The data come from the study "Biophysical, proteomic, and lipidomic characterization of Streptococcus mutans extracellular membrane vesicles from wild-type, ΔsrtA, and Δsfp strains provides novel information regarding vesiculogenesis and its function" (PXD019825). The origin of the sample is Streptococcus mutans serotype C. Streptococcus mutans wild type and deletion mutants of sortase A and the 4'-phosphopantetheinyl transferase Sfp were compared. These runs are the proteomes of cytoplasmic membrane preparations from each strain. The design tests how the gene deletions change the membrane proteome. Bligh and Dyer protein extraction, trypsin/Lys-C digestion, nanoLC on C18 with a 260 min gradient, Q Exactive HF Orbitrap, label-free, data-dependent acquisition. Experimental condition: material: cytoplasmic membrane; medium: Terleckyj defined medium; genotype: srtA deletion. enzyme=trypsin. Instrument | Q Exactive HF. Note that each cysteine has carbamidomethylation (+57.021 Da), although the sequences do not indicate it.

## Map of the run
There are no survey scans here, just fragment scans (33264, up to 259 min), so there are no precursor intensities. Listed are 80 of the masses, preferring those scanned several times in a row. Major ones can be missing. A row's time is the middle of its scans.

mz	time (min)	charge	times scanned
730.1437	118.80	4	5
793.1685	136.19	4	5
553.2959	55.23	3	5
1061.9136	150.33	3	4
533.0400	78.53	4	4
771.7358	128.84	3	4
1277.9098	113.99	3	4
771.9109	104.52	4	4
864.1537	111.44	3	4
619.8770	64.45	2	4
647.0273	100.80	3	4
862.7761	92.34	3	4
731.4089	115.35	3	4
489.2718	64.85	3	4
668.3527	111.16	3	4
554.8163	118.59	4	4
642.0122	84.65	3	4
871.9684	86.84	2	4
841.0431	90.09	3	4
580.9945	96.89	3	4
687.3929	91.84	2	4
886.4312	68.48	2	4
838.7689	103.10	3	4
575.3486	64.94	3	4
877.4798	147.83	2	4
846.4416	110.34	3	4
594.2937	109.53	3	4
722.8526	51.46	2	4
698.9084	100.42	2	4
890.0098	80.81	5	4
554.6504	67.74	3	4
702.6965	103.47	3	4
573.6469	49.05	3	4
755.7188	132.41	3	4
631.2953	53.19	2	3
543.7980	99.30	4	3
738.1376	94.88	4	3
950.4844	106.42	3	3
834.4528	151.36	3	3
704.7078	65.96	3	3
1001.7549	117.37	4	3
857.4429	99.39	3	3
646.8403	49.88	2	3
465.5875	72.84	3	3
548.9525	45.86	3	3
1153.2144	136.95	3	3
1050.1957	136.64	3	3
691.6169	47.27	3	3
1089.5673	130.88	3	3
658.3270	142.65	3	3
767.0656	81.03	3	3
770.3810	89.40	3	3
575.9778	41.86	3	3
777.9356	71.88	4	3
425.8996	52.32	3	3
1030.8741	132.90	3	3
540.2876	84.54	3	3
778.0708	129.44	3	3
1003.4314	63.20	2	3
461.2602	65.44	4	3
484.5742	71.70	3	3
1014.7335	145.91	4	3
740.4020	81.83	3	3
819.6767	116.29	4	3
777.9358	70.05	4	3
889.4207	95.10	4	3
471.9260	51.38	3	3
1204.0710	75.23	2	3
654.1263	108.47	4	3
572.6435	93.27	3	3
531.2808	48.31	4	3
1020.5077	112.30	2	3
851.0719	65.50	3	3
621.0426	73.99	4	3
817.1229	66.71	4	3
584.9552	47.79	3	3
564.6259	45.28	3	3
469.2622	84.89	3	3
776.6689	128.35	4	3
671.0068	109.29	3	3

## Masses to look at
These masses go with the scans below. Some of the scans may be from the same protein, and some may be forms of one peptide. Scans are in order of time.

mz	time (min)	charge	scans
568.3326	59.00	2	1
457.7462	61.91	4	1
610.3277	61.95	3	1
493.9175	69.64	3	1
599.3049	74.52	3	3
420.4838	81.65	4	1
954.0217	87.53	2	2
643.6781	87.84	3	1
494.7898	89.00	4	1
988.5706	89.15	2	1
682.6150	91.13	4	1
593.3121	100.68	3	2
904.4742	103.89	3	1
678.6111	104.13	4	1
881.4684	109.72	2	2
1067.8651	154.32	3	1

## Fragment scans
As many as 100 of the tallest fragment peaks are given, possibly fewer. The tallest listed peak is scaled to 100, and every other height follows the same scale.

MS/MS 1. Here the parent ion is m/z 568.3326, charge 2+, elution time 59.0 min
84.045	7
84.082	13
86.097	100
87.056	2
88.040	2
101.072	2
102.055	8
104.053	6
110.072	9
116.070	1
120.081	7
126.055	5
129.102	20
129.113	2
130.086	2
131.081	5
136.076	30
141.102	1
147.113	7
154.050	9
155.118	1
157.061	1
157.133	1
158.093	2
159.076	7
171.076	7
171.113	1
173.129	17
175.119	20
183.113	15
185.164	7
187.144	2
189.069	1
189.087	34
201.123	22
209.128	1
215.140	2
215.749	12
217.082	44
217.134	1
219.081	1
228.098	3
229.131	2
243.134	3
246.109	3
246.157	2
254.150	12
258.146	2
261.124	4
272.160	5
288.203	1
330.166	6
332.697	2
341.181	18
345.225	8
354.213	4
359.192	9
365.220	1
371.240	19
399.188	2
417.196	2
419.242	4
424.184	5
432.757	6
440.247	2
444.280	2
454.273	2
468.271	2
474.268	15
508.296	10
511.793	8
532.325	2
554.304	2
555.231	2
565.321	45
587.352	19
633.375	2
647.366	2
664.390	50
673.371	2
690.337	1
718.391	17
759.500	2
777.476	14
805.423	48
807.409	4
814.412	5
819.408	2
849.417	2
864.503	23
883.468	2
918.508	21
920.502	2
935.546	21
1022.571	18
Annotated peaks: [(175.119, "y1 +R"), (371.240, "y3 +PV"), (508.296, "y4 +H"), (565.321, "y5 +G"), (664.390, "y6 +V"), (332.697, "y6^2+"), (777.476, "y7 +I"), (864.503, "y8 +S"), (432.757, "y8^2+"), (935.546, "y9 +A"), (468.271, "y9^2+"), (1022.571, "y10 +S"), (511.793, "y10^2+"), (201.123, "b2 +IS"), (272.160, "b3 +A"), (359.192, "b4 +S"), (158.093, "y1-NH3"), (354.213, "y3-NH3"), (647.366, "y6-NH3"), (918.508, "y9-NH3"), (183.113, "b2-H2O"), (254.150, "b3-H2O"), (341.181, "b4-H2O"), (173.129, "a2"), (131.081, "internal SA-CO"), (159.076, "internal SA"), (228.098, "internal SAS-H2O"), (246.109, "internal SAS"), (86.097, "imm L/I"), (110.072, "imm H"), (129.113, "imm R")]
Top hit: ISASIVGHPVR - 0.99
Source protein: Probable nitronate monooxygenase (fabK, A0AAX1K2D7)

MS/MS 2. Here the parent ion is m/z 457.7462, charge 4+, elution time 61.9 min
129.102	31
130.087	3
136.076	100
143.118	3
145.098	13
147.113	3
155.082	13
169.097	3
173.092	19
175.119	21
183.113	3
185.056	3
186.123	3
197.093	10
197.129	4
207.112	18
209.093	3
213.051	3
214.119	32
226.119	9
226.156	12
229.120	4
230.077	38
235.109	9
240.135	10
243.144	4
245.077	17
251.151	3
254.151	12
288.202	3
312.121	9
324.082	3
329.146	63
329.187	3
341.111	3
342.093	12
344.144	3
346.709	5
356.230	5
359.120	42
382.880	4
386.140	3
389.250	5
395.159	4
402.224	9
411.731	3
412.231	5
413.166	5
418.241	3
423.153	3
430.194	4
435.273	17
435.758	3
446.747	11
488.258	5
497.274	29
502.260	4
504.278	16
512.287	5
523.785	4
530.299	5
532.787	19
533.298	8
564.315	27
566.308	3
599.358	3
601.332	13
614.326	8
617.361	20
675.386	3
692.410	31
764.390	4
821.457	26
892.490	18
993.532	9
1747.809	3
Annotated peaks: [(175.119, "y1 +R"), (288.202, "y2 +L"), (435.273, "y3 +F"), (564.315, "y4 +E"), (692.410, "y5 +K"), (346.709, "y5^2+"), (821.457, "y6 +E"), (892.490, "y7 +A"), (446.747, "y7^2+"), (993.532, "y8 +T"), (497.274, "y8^2+"), (532.787, "y9^2+ +A"), (614.326, "y10^2+ +Y"), (243.144, "b2 +NK"), (356.230, "b3 +L"), (530.299, "b5 +SS"), (601.332, "b6 +A"), (764.390, "b7 +Y"), (418.241, "y3-NH3"), (675.386, "y5-NH3"), (402.224, "y6-H2O^2+"), (488.258, "y8-H2O^2+"), (523.785, "y9-H2O^2+"), (226.119, "b2-NH3"), (512.287, "b5-H2O"), (145.098, "internal AT-CO"), (155.082, "internal AT-H2O"), (173.092, "internal AT"), (207.112, "internal AY-CO"), (235.109, "internal AY"), (136.076, "imm Y")]
Top hit: NKLSSAYATAEKEFLR - 0.99
Source protein: Probable nitronate monooxygenase (fabK, A0AAX1K2D7)

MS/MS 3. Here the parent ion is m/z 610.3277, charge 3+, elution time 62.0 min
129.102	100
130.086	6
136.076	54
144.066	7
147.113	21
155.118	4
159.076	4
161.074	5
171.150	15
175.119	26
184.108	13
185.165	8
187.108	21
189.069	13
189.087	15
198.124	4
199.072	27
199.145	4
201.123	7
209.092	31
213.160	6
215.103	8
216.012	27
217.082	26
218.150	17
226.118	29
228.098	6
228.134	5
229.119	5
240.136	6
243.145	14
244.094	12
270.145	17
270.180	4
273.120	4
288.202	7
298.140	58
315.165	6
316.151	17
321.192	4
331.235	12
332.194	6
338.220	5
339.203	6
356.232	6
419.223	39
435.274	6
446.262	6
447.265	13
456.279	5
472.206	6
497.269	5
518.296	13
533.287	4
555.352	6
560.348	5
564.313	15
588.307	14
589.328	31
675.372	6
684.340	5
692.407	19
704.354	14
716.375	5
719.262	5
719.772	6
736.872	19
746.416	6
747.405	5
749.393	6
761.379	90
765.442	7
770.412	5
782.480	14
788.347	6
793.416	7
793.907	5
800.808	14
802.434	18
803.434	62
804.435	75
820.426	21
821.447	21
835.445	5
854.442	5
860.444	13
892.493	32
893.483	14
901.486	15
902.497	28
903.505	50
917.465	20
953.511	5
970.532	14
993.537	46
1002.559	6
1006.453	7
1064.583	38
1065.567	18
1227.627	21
Annotated peaks: [(175.119, "y1 +R"), (288.202, "y2 +L"), (435.274, "y3 +F"), (564.313, "y4 +E"), (692.407, "y5 +K"), (821.447, "y6 +E"), (892.493, "y7 +A"), (993.537, "y8 +T"), (497.269, "y8^2+"), (1064.583, "y9 +A"), (1227.627, "y10 +Y"), (736.872, "y13^2+ +SSA"), (793.416, "y14^2+ +L"), (243.145, "b2 +NK"), (356.232, "b3 +L"), (835.445, "b8"), (675.372, "y5-NH3"), (803.434, "y6-H2O"), (804.435, "y6-NH3"), (684.340, "y12-H2O^2+"), (226.118, "b2-NH3"), (338.220, "b3-H2O"), (339.203, "b3-NH3"), (518.296, "internal KEFL"), (136.076, "imm Y")]
Top hit: NKLSSAYATAEKEFLR selected as M+1 - 0.99
Source protein: Probable nitronate monooxygenase (fabK, A0AAX1K2D7)

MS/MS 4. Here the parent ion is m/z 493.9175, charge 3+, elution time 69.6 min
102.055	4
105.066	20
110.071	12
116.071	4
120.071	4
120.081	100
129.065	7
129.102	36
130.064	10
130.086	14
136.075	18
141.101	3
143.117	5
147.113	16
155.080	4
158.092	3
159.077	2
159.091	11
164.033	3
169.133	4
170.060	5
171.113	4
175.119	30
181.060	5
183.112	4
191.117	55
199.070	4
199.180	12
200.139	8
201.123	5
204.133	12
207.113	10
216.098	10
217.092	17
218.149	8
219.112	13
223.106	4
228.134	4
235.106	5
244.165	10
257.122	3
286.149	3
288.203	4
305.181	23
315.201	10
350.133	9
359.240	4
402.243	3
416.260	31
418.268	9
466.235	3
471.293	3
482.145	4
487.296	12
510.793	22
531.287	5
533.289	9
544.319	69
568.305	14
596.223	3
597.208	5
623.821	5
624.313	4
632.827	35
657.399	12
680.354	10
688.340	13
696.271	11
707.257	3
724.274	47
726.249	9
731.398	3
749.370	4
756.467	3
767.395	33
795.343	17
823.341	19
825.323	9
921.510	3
Annotated peaks: [(175.119, "y1 +R"), (288.203, "y2 +L"), (359.240, "y3 +A"), (416.260, "y4 +G"), (487.296, "y5 +A"), (544.319, "y6 +G"), (657.399, "y7 +L"), (756.467, "y8 +V"), (510.793, "y10^2+ +IE[Cation:Na]"), (568.305, "y11^2+ +D"), (632.827, "y12^2+ +E"), (216.098, "b2 +SQ"), (724.274, "b6"), (823.341, "b7 +V"), (158.092, "y1-NH3"), (623.821, "y12-H2O^2+"), (624.313, "y12-NH3^2+"), (688.340, "y13-NH3^2+"), (199.070, "b2-NH3"), (795.343, "a7"), (257.122, "internal GAGA"), (102.055, "imm E")]
Top hit: SQEDIEVLGAGALR with a sodium ion in place of a proton (+21.982 Da) (unlocalised) - 0.90
Source protein: Probable nitronate monooxygenase (fabK, A0AAX1K2D7)

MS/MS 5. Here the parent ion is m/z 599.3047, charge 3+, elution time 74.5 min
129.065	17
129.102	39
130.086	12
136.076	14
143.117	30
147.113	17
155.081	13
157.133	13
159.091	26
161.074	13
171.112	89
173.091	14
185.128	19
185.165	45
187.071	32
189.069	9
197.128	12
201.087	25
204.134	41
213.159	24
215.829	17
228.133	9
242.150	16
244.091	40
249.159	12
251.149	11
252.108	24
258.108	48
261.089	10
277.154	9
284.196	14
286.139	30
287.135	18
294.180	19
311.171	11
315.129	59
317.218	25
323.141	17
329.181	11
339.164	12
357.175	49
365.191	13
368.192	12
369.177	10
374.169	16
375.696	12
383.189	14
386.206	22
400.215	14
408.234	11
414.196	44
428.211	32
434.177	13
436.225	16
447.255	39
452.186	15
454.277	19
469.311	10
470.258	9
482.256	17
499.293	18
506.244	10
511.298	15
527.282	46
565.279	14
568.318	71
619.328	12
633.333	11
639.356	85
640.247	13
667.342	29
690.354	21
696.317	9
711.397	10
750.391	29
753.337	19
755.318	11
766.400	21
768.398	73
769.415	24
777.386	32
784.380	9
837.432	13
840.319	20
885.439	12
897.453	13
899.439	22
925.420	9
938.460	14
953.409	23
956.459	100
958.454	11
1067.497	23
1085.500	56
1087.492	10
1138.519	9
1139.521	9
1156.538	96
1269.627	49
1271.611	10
Annotated peaks: [(147.113, "y1 +K"), (204.134, "y2 +G"), (317.218, "y3 +I"), (454.277, "y4 +H"), (511.298, "y5 +G"), (568.318, "y6 +G"), (639.356, "y7 +A"), (768.398, "y8 +E"), (899.439, "y9 +M"), (956.459, "y10 +G"), (1085.500, "y11 +E"), (1156.538, "y12 +A"), (1269.627, "y13 +I"), (171.112, "b2 +LG"), (242.150, "b3 +A"), (357.175, "b4 +D"), (428.211, "b5 +A"), (527.282, "b6 +V"), (711.397, "b8 +IA"), (129.102, "y1-H2O"), (130.086, "y1-NH3"), (750.391, "y8-H2O"), (375.696, "y8-H2O^2+"), (1067.497, "y11-H2O"), (1138.519, "y12-H2O"), (339.164, "b4-H2O"), (143.117, "a2"), (329.181, "a4"), (400.215, "a5"), (129.065, "internal GA"), (157.133, "internal IA-CO"), (161.074, "internal GM-CO"), (173.091, "internal AE-CO"), (185.128, "internal IA"), (185.165, "internal VI-CO"), (187.071, "internal AD"), (189.069, "internal GM"), (201.087, "internal AE"), (213.159, "internal VI"), (244.091, "internal GAD"), (251.149, "internal HI"), (252.108, "internal GGH"), (258.108, "internal ADA"), (261.089, "internal ME"), (284.196, "internal AVI"), (286.139, "internal DAV"), (315.129, "internal GADA"), (365.191, "internal GGHI"), (1139.521, "y12-H2O isotope")]
Top hit: LGADAVIAEGMEAGGHIGK - 0.99
Source protein: Probable nitronate monooxygenase (fabK, A0AAX1K2D7)

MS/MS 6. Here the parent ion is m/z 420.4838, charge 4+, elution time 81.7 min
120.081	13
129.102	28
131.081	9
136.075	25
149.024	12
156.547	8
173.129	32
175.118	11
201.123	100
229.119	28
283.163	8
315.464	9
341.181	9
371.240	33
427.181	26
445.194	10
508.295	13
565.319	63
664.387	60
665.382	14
Against scan 1, this peptide measures about 543.26 Da heavier. The peaks in common include scan 1's y1, y3, y4, y5 and y6.
Annotated peaks: [(175.118, "y1 +R"), (371.240, "y3 +PV"), (508.295, "y4 +H"), (565.319, "y5 +G"), (283.163, "y5^2+"), (664.387, "y6 +V"), (229.119, "b2 +DI"), (445.194, "b4 +DT"), (427.181, "b4-H2O"), (201.123, "a2")]
Top hit: DIDTVISASIVGHPVR - 0.90
Source protein: Probable nitronate monooxygenase (fabK, A0AAX1K2D7)

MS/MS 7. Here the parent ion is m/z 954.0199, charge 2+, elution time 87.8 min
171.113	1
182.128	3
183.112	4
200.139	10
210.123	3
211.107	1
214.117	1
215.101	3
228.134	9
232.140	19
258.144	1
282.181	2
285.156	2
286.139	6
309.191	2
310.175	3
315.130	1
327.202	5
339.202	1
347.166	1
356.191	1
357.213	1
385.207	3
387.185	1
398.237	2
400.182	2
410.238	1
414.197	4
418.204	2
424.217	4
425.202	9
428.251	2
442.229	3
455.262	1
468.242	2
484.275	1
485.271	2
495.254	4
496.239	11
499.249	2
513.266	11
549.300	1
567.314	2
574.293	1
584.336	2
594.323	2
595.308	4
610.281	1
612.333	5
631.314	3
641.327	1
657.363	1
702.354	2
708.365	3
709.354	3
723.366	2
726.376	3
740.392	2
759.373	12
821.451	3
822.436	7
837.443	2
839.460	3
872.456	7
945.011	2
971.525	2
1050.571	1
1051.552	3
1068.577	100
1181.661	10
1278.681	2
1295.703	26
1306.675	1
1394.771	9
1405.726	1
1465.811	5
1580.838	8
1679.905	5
Annotated peaks: [(232.140, "y2 +GR"), (347.166, "y3 +D"), (418.204, "y4 +A"), (574.293, "y6 +GV"), (631.314, "y7 +G"), (702.354, "y8 +A"), (759.373, "y9 +G"), (872.456, "y10 +I"), (971.525, "y11 +V"), (1068.577, "y12 +P"), (1181.661, "y13 +I"), (1295.703, "y14 +N"), (1394.771, "y15 +V"), (1465.811, "y16 +A"), (1580.838, "y17 +D"), (1679.905, "y18 +V"), (228.134, "b2 +QV"), (327.202, "b3 +V"), (442.229, "b4 +D"), (513.266, "b5 +A"), (612.333, "b6 +V"), (726.376, "b7 +N"), (839.460, "b8 +I"), (1050.571, "y12-H2O"), (1051.552, "y12-NH3"), (1278.681, "y14-NH3"), (210.123, "b2-H2O"), (211.107, "b2-NH3"), (309.191, "b3-H2O"), (310.175, "b3-NH3"), (424.217, "b4-H2O"), (425.202, "b4-NH3"), (495.254, "b5-H2O"), (496.239, "b5-NH3"), (594.323, "b6-H2O"), (595.308, "b6-NH3"), (708.365, "b7-H2O"), (709.354, "b7-NH3"), (821.451, "b8-H2O"), (822.436, "b8-NH3"), (200.139, "a2"), (485.271, "a5"), (584.336, "a6"), (945.011, "prec-H2O^2+"), (171.113, "internal AV"), (214.117, "internal VN"), (215.101, "internal VD"), (285.156, "internal AVN"), (286.139, "internal VDA"), (385.207, "internal VVDA"), (398.237, "internal AVNI"), (400.182, "internal DAVN")]
Top hit: QVVDAVNIPVIGAGGVADGR - 0.99
Source protein: Probable nitronate monooxygenase (fabK, A0AAX1K2D7)

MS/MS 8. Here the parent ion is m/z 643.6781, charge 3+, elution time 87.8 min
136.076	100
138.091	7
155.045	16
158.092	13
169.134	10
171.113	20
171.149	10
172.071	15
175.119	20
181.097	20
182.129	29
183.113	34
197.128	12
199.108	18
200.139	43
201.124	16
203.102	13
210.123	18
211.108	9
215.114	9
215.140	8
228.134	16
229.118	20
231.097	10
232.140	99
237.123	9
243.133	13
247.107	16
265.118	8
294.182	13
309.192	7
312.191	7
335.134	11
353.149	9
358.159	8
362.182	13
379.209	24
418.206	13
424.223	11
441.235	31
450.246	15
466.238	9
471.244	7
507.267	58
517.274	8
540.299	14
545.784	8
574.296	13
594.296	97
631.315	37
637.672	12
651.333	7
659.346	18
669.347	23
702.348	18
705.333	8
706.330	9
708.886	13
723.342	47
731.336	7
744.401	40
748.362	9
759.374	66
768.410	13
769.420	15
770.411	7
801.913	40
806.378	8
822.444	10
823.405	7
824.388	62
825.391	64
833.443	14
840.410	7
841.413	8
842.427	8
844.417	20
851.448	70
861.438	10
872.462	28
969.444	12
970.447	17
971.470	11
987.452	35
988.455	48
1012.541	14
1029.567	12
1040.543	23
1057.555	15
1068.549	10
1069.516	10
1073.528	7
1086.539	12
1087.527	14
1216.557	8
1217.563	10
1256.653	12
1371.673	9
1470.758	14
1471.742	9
Annotated peaks: none
Top hit: no peptide assigned

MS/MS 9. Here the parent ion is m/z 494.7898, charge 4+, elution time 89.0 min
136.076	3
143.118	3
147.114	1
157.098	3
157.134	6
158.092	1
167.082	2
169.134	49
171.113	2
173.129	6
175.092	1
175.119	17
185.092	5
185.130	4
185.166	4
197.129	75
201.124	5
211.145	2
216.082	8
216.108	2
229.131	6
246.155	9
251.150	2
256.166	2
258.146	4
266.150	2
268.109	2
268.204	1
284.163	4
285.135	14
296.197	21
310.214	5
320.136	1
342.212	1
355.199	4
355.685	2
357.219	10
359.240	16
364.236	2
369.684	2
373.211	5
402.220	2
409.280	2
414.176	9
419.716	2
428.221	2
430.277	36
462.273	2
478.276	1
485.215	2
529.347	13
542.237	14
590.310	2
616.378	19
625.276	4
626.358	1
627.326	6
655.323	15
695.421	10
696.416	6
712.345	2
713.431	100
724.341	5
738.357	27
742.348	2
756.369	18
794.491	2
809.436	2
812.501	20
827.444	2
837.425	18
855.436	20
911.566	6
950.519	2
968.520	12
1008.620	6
Annotated peaks: [(175.119, "y1 +R"), (246.155, "y2 +A"), (359.240, "y3 +L"), (430.277, "y4 +A"), (529.347, "y5 +V"), (616.378, "y6 +S"), (713.431, "y7 +P"), (357.219, "y7^2+"), (812.501, "y8 +V"), (911.566, "y9 +V"), (1008.620, "y10 +P"), (285.135, "b2 +FH"), (414.176, "b3 +E"), (485.215, "b4 +A"), (542.237, "b5 +G"), (655.323, "b6 +I"), (756.369, "b7 +T"), (855.436, "b8 +V"), (428.221, "b8^2+"), (968.520, "b9 +I"), (158.092, "y1-NH3"), (229.131, "y2-NH3"), (342.212, "y3-NH3"), (695.421, "y7-H2O"), (794.491, "y8-H2O"), (738.357, "b7-H2O"), (369.684, "b7-H2O^2+"), (837.425, "b8-H2O"), (950.519, "b9-H2O"), (627.326, "a6"), (827.444, "a8"), (143.118, "internal GI-CO"), (157.098, "internal PS-CO"), (157.134, "internal AL-CO"), (167.082, "internal PS-H2O"), (169.134, "internal PV-CO"), (171.113, "internal GI"), (173.129, "internal TV-CO"), (185.092, "internal PS"), (185.130, "internal AL"), (197.129, "internal PV"), (201.124, "internal TV"), (211.145, "internal IP"), (256.166, "internal ALA"), (258.146, "internal SVA"), (266.150, "internal VPS-H2O"), (284.163, "internal VPS"), (296.197, "internal PVV"), (310.214, "internal VIP"), (355.199, "internal PSVA"), (409.280, "internal VIPV")]
Top hit: FHEAGITVIPVVPSVALAR - 0.99
Source protein: Probable nitronate monooxygenase (fabK, A0AAX1K2D7)

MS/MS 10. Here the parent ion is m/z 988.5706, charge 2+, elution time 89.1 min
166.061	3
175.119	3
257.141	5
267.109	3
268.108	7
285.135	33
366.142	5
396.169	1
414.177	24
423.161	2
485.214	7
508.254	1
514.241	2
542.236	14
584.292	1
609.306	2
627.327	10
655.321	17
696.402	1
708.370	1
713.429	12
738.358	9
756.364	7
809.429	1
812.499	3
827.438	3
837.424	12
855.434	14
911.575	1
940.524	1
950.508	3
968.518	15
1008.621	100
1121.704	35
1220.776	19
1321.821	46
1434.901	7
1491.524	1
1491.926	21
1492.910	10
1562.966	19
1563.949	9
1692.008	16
Same neutral mass as scan 9, in a different charge state and at about the same time. Recurring here: scan 9's b7, b8, b9, y1, y7, y8, y9 and y10.
Annotated peaks: [(175.119, "y1 +R"), (713.429, "y7"), (812.499, "y8 +V"), (911.575, "y9 +V"), (1008.621, "y10 +P"), (1121.704, "y11 +I"), (1220.776, "y12 +V"), (1321.821, "y13 +T"), (1434.901, "y14 +I"), (1491.926, "y15 +G"), (1562.966, "y16 +A"), (1692.008, "y17 +E"), (285.135, "b2 +FH"), (414.177, "b3 +E"), (485.214, "b4 +A"), (542.236, "b5 +G"), (655.321, "b6 +I"), (756.364, "b7 +T"), (855.434, "b8 +V"), (968.518, "b9 +I"), (696.402, "y7-NH3"), (396.169, "b3-H2O"), (738.358, "b7-H2O"), (837.424, "b8-H2O"), (950.508, "b9-H2O"), (257.141, "a2"), (514.241, "a5"), (627.327, "a6"), (827.438, "a8"), (940.524, "a9"), (267.109, "internal HE")]
Top hit: FHEAGITVIPVVPSVALAR - 0.99
Source protein: Probable nitronate monooxygenase (fabK, A0AAX1K2D7)

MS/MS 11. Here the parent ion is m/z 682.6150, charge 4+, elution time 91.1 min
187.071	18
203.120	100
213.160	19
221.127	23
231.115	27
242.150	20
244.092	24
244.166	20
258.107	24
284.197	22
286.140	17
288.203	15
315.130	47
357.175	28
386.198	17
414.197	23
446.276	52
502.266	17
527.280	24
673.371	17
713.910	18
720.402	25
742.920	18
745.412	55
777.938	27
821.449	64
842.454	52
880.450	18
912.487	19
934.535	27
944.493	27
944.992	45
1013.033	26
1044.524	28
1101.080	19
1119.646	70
Compared with scan 5, this peptide measures about 931.54 Da heavier. The peaks in common include scan 5's b3, b4 and b6.
Annotated peaks: [(720.402, "y6"), (821.449, "y7 +T"), (934.535, "y8 +L"), (1119.646, "y10 +GK"), (713.910, "y13^2+ +GHI"), (777.938, "y15^2+ +AG"), (842.454, "y16^2+ +E"), (944.493, "y18^2+ +GM[Oxidation]"), (1101.080, "y21^2+ +IAE"), (242.150, "b3 +LGA"), (357.175, "b4 +D"), (527.280, "b6 +AV"), (912.487, "y18-CH4SO^2+"), (944.992, "b20-H2O^2+"), (187.071, "internal AD"), (213.160, "internal VI"), (244.092, "internal GAD"), (258.107, "internal ADA"), (284.197, "internal AVI"), (286.140, "internal DAV"), (315.130, "internal GADA")]
Top hit: LGADAVIAEGM[Oxidation]EAGGHIGKLTTMTLVR - 0.90
Source protein: Probable nitronate monooxygenase (fabK, A0AAX1K2D7)

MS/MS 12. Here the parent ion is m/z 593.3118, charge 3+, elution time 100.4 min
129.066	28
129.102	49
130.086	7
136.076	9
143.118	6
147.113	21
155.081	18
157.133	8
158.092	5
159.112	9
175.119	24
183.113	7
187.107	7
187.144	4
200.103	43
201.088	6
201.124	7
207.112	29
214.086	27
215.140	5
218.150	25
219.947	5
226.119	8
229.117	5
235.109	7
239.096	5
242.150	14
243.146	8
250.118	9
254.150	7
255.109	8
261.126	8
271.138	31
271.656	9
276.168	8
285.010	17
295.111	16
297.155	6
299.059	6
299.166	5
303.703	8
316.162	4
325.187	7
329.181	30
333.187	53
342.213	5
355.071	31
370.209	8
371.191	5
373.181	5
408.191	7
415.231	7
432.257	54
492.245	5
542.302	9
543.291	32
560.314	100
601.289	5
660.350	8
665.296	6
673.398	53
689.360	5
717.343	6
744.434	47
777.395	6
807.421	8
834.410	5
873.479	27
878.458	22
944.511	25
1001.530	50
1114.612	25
Annotated peaks: [(175.119, "y1 +R"), (276.168, "y2 +T"), (333.187, "y3 +G"), (432.257, "y4 +V"), (560.314, "y5 +Q"), (673.398, "y6 +I"), (744.434, "y7 +A"), (873.479, "y8 +E"), (944.511, "y9 +A"), (1001.530, "y10 +G"), (1114.612, "y11 +L"), (129.066, "b2 +GA"), (200.103, "b3 +A"), (271.138, "b4 +A"), (370.209, "b5 +V"), (777.395, "b8 +FM[Oxidation]L"), (834.410, "b9 +G"), (158.092, "y1-NH3"), (316.162, "y3-NH3"), (415.231, "y4-NH3"), (542.302, "y5-H2O"), (543.291, "y5-NH3"), (271.656, "y5-H2O^2+"), (243.146, "a4"), (342.213, "a5"), (201.088, "internal AE"), (242.150, "internal IQ"), (261.126, "internal M[Oxidation]L"), (295.111, "internal FM[Oxidation]"), (371.191, "internal LGAE"), (408.191, "internal FM[Oxidation]L")]
Top hit: GAAAVFM[Oxidation]LGAEAIQVGTR - 0.99
Source protein: Probable nitronate monooxygenase (fabK, A0AAX1K2D7)

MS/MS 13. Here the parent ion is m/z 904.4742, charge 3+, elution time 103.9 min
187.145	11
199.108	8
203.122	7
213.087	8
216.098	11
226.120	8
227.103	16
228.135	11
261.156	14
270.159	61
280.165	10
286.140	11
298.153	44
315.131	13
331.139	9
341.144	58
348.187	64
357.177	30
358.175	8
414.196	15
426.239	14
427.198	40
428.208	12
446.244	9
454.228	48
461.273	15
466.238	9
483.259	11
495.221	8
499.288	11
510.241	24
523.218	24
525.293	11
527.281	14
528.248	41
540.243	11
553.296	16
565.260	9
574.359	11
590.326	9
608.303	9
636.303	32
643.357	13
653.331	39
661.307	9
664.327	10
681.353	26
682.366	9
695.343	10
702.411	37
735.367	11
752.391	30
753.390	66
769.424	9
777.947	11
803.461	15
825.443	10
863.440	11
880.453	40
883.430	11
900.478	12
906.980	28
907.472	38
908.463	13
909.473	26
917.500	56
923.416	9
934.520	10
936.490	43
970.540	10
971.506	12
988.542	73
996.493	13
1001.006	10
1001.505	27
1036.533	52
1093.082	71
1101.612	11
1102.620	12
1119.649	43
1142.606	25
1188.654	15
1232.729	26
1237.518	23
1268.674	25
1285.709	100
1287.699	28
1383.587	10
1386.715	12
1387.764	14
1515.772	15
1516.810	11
Relative to scan 11, the neutral mass is about 16.03 Da lighter. Shared peaks include scan 11's b4, b6, y10 and y15^2+. Shifted by that mass, divided by the ion's charge: scan 11's y18^2+ to 936.490, y21^2+ to 1093.082.
Annotated peaks: [(1119.649, "y10"), (1232.729, "y11 +I"), (777.947, "y15^2+"), (936.490, "y18^2+ +GME"), (1001.006, "y19^2+ +E"), (1036.533, "y20^2+ +A"), (1093.082, "y21^2+ +I"), (1142.606, "y22^2+ +V"), (357.177, "b4"), (428.208, "b5 +A"), (527.281, "b6 +V"), (917.500, "y8-NH3"), (1102.620, "y10-NH3"), (769.424, "y15-NH3^2+"), (880.453, "b19-H2O^2+"), (499.288, "a6"), (286.140, "internal DAV"), (315.131, "internal GADA")]
Top hit: LGADAVIAEGMEAGGHIGKLTTMTLVR - 0.90
Source protein: Probable nitronate monooxygenase (fabK, A0AAX1K2D7)

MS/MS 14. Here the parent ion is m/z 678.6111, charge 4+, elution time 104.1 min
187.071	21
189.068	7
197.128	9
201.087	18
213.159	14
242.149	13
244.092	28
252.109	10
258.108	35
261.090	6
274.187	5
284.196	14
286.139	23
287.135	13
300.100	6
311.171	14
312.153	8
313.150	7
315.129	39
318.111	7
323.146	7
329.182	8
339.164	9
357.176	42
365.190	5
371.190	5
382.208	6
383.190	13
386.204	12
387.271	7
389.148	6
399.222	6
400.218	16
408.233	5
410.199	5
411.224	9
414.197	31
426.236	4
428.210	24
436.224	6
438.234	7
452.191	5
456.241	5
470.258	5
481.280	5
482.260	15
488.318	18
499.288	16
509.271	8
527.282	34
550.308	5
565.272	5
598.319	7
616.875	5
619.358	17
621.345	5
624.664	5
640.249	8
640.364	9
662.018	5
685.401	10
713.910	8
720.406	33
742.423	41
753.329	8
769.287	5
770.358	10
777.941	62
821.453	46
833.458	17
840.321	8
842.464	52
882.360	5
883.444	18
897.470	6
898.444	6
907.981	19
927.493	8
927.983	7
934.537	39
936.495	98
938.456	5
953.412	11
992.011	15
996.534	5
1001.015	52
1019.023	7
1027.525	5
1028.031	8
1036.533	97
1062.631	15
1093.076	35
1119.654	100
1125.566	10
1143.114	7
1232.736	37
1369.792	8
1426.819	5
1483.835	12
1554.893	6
Same neutral mass as scan 13, in a different charge state and at about the same time. Recurring here: scan 13's b6, y10, y11, y15^2+, y18^2+, y19^2+, y20^2+ and y21^2+.
Annotated peaks: [(274.187, "y2 +VR"), (387.271, "y3 +L"), (488.318, "y4 +T"), (619.358, "y5 +M"), (720.406, "y6 +T"), (821.453, "y7 +T"), (934.537, "y8 +L"), (1062.631, "y9 +K"), (1119.654, "y10 +G"), (1232.736, "y11 +I"), (616.875, "y11^2+"), (1369.792, "y12 +H"), (685.401, "y12^2+"), (1426.819, "y13 +G"), (713.910, "y13^2+"), (1483.835, "y14 +G"), (742.423, "y14^2+"), (777.941, "y15^2+ +A"), (842.464, "y16^2+ +E"), (907.981, "y17^2+ +M"), (936.495, "y18^2+ +G"), (624.664, "y18^3+"), (1001.015, "y19^2+ +E"), (1036.533, "y20^2+ +A"), (1093.076, "y21^2+ +I"), (242.149, "b3 +LGA"), (357.176, "b4 +D"), (428.210, "b5 +A"), (527.282, "b6 +V"), (640.364, "b7 +I"), (897.470, "b10 +AEG"), (833.458, "y16-H2O^2+"), (927.493, "y18-H2O^2+"), (927.983, "y18-NH3^2+"), (992.011, "y19-H2O^2+"), (1027.525, "y20-H2O^2+"), (339.164, "b4-H2O"), (410.199, "b5-H2O"), (509.271, "b6-H2O"), (329.182, "a4"), (400.218, "a5"), (499.288, "a6"), (187.071, "internal AD"), (189.068, "internal GM"), (201.087, "internal AE"), (213.159, "internal VI"), (244.092, "internal GAD"), (252.109, "internal GGH"), (258.108, "internal ADA"), (261.090, "internal ME"), (284.196, "internal AVI"), (286.139, "internal DAV"), (300.100, "internal EGM-H2O"), (315.129, "internal GADA"), (318.111, "internal EGM"), (323.146, "internal AGGH"), (365.190, "internal GGHI"), (371.190, "internal IAEG"), (389.148, "internal AEGM"), (399.222, "internal DAVI"), (1028.031, "y20-H2O^2+ isotope")]
Top hit: LGADAVIAEGMEAGGHIGKLTTMTLVR - 0.99
Source protein: Probable nitronate monooxygenase (fabK, A0AAX1K2D7)
Looks chimeric with: RGDAAPMAIIELV (2+, m/z 678.37): b8 770.358, b9 883.444, b10 996.534, b11 1125.566

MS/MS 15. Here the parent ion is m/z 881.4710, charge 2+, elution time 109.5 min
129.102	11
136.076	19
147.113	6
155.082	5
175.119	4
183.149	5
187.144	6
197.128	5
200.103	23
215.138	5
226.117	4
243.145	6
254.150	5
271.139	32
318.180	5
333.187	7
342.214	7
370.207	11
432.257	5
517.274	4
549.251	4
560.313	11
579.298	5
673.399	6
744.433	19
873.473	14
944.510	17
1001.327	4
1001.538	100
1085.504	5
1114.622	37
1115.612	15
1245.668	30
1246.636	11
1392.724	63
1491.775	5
Against scan 12, the neutral mass is about 15.99 Da lighter. Recurring here: that scan's y4, y5, y6, y7, y8, y9, y10 and y11.
Annotated peaks: [(175.119, "y1 +R"), (333.187, "y3 +GT"), (432.257, "y4 +V"), (560.313, "y5 +Q"), (673.399, "y6 +I"), (744.433, "y7 +A"), (873.473, "y8 +E"), (944.510, "y9 +A"), (1001.538, "y10 +G"), (1114.622, "y11 +L"), (1245.668, "y12 +M"), (1392.724, "y13 +F"), (1491.775, "y14 +V"), (200.103, "b3 +GAA"), (271.139, "b4 +A"), (370.207, "b5 +V"), (517.274, "b6 +F"), (243.145, "a4"), (342.214, "a5"), (318.180, "internal AVF")]
Top hit: GAAAVFMLGAEAIQVGTR - 0.99
Source protein: Probable nitronate monooxygenase (fabK, A0AAX1K2D7)

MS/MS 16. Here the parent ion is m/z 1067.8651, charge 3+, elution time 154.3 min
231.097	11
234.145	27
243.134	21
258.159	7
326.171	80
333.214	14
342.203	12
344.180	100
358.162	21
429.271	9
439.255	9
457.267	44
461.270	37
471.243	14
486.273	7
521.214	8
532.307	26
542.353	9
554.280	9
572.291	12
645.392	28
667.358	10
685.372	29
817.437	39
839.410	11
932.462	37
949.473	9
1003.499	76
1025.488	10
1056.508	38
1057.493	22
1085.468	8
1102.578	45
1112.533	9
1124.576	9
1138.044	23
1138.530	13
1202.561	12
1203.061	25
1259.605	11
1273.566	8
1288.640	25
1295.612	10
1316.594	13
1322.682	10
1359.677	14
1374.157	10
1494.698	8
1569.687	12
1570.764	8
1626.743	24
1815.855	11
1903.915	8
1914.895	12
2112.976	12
Annotated peaks: [(234.145, "y2 +SK"), (333.214, "y3 +V"), (461.270, "y5 +GA"), (532.307, "y6 +A"), (645.392, "y7 +L"), (817.437, "y9 +GD"), (932.462, "y10 +D"), (1003.499, "y11 +A"), (1102.578, "y12 +V"), (1288.640, "y13 +W"), (1359.677, "y14 +A"), (1202.561, "y23^2+"), (344.180, "b3 +ITE"), (457.267, "b4 +L"), (685.372, "b6 +LD"), (949.473, "b8 +IE[Cation:Na]"), (1112.533, "b9 +Y"), (1322.682, "b11 +PI"), (326.171, "b3-H2O"), (439.255, "b4-H2O"), (667.358, "b6-H2O"), (429.271, "a4"), (231.097, "internal TE"), (243.134, "internal EL"), (342.203, "internal LLD"), (471.243, "internal ELLD"), (486.273, "internal PIFQ"), (1203.061, "y23^2+ isotope")]
Top hit: ITELLDIEYPIFQGGMAWVADGDLAGAVSK plus a sodium ion in place of a proton (+21.982 Da), site not determined - 0.90
Source protein: Probable nitronate monooxygenase (fabK, A0AAX1K2D7)

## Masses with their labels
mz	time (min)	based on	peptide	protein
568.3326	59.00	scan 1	ISASIVGHPVR	fabK
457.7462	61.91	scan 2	NKLSSAYATAEKEFLR	fabK
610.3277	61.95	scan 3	NKLSSAYATAEKEFLR selected as M+1	fabK
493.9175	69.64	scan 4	SQEDIEVLGAGALR, carrying a sodium ion in place of a proton (+21.982 Da) at an undetermined site	fabK
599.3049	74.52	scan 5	LGADAVIAEGMEAGGHIGK	fabK
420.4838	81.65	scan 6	DIDTVISASIVGHPVR	fabK
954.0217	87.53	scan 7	QVVDAVNIPVIGAGGVADGR	fabK
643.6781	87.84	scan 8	unlabelled	-
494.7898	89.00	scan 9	FHEAGITVIPVVPSVALAR	fabK
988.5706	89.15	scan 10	FHEAGITVIPVVPSVALAR	fabK
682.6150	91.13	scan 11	LGADAVIAEGM[Oxidation]EAGGHIGKLTTMTLVR	fabK
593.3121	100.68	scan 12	GAAAVFM[Oxidation]LGAEAIQVGTR	fabK
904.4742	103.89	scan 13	LGADAVIAEGMEAGGHIGKLTTMTLVR	fabK
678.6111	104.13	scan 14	LGADAVIAEGMEAGGHIGKLTTMTLVR	fabK
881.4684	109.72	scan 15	GAAAVFMLGAEAIQVGTR	fabK
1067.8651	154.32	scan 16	ITELLDIEYPIFQGGMAWVADGDLAGAVSK with a sodium ion in place of a proton (+21.982 Da); the site is not settled	fabK

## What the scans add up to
- Scans 1, 2, 3, 4, 5, 6, 7, 9, 10, 11, 12, 13, 14, 15 and 16: 10 peptides of Probable nitronate monooxygenase (fabK, A0AAX1K2D7). These scans cover residues 5-34, 106-124, 129-193, 215-230, 234-249 and 253-266 of its 321 residues.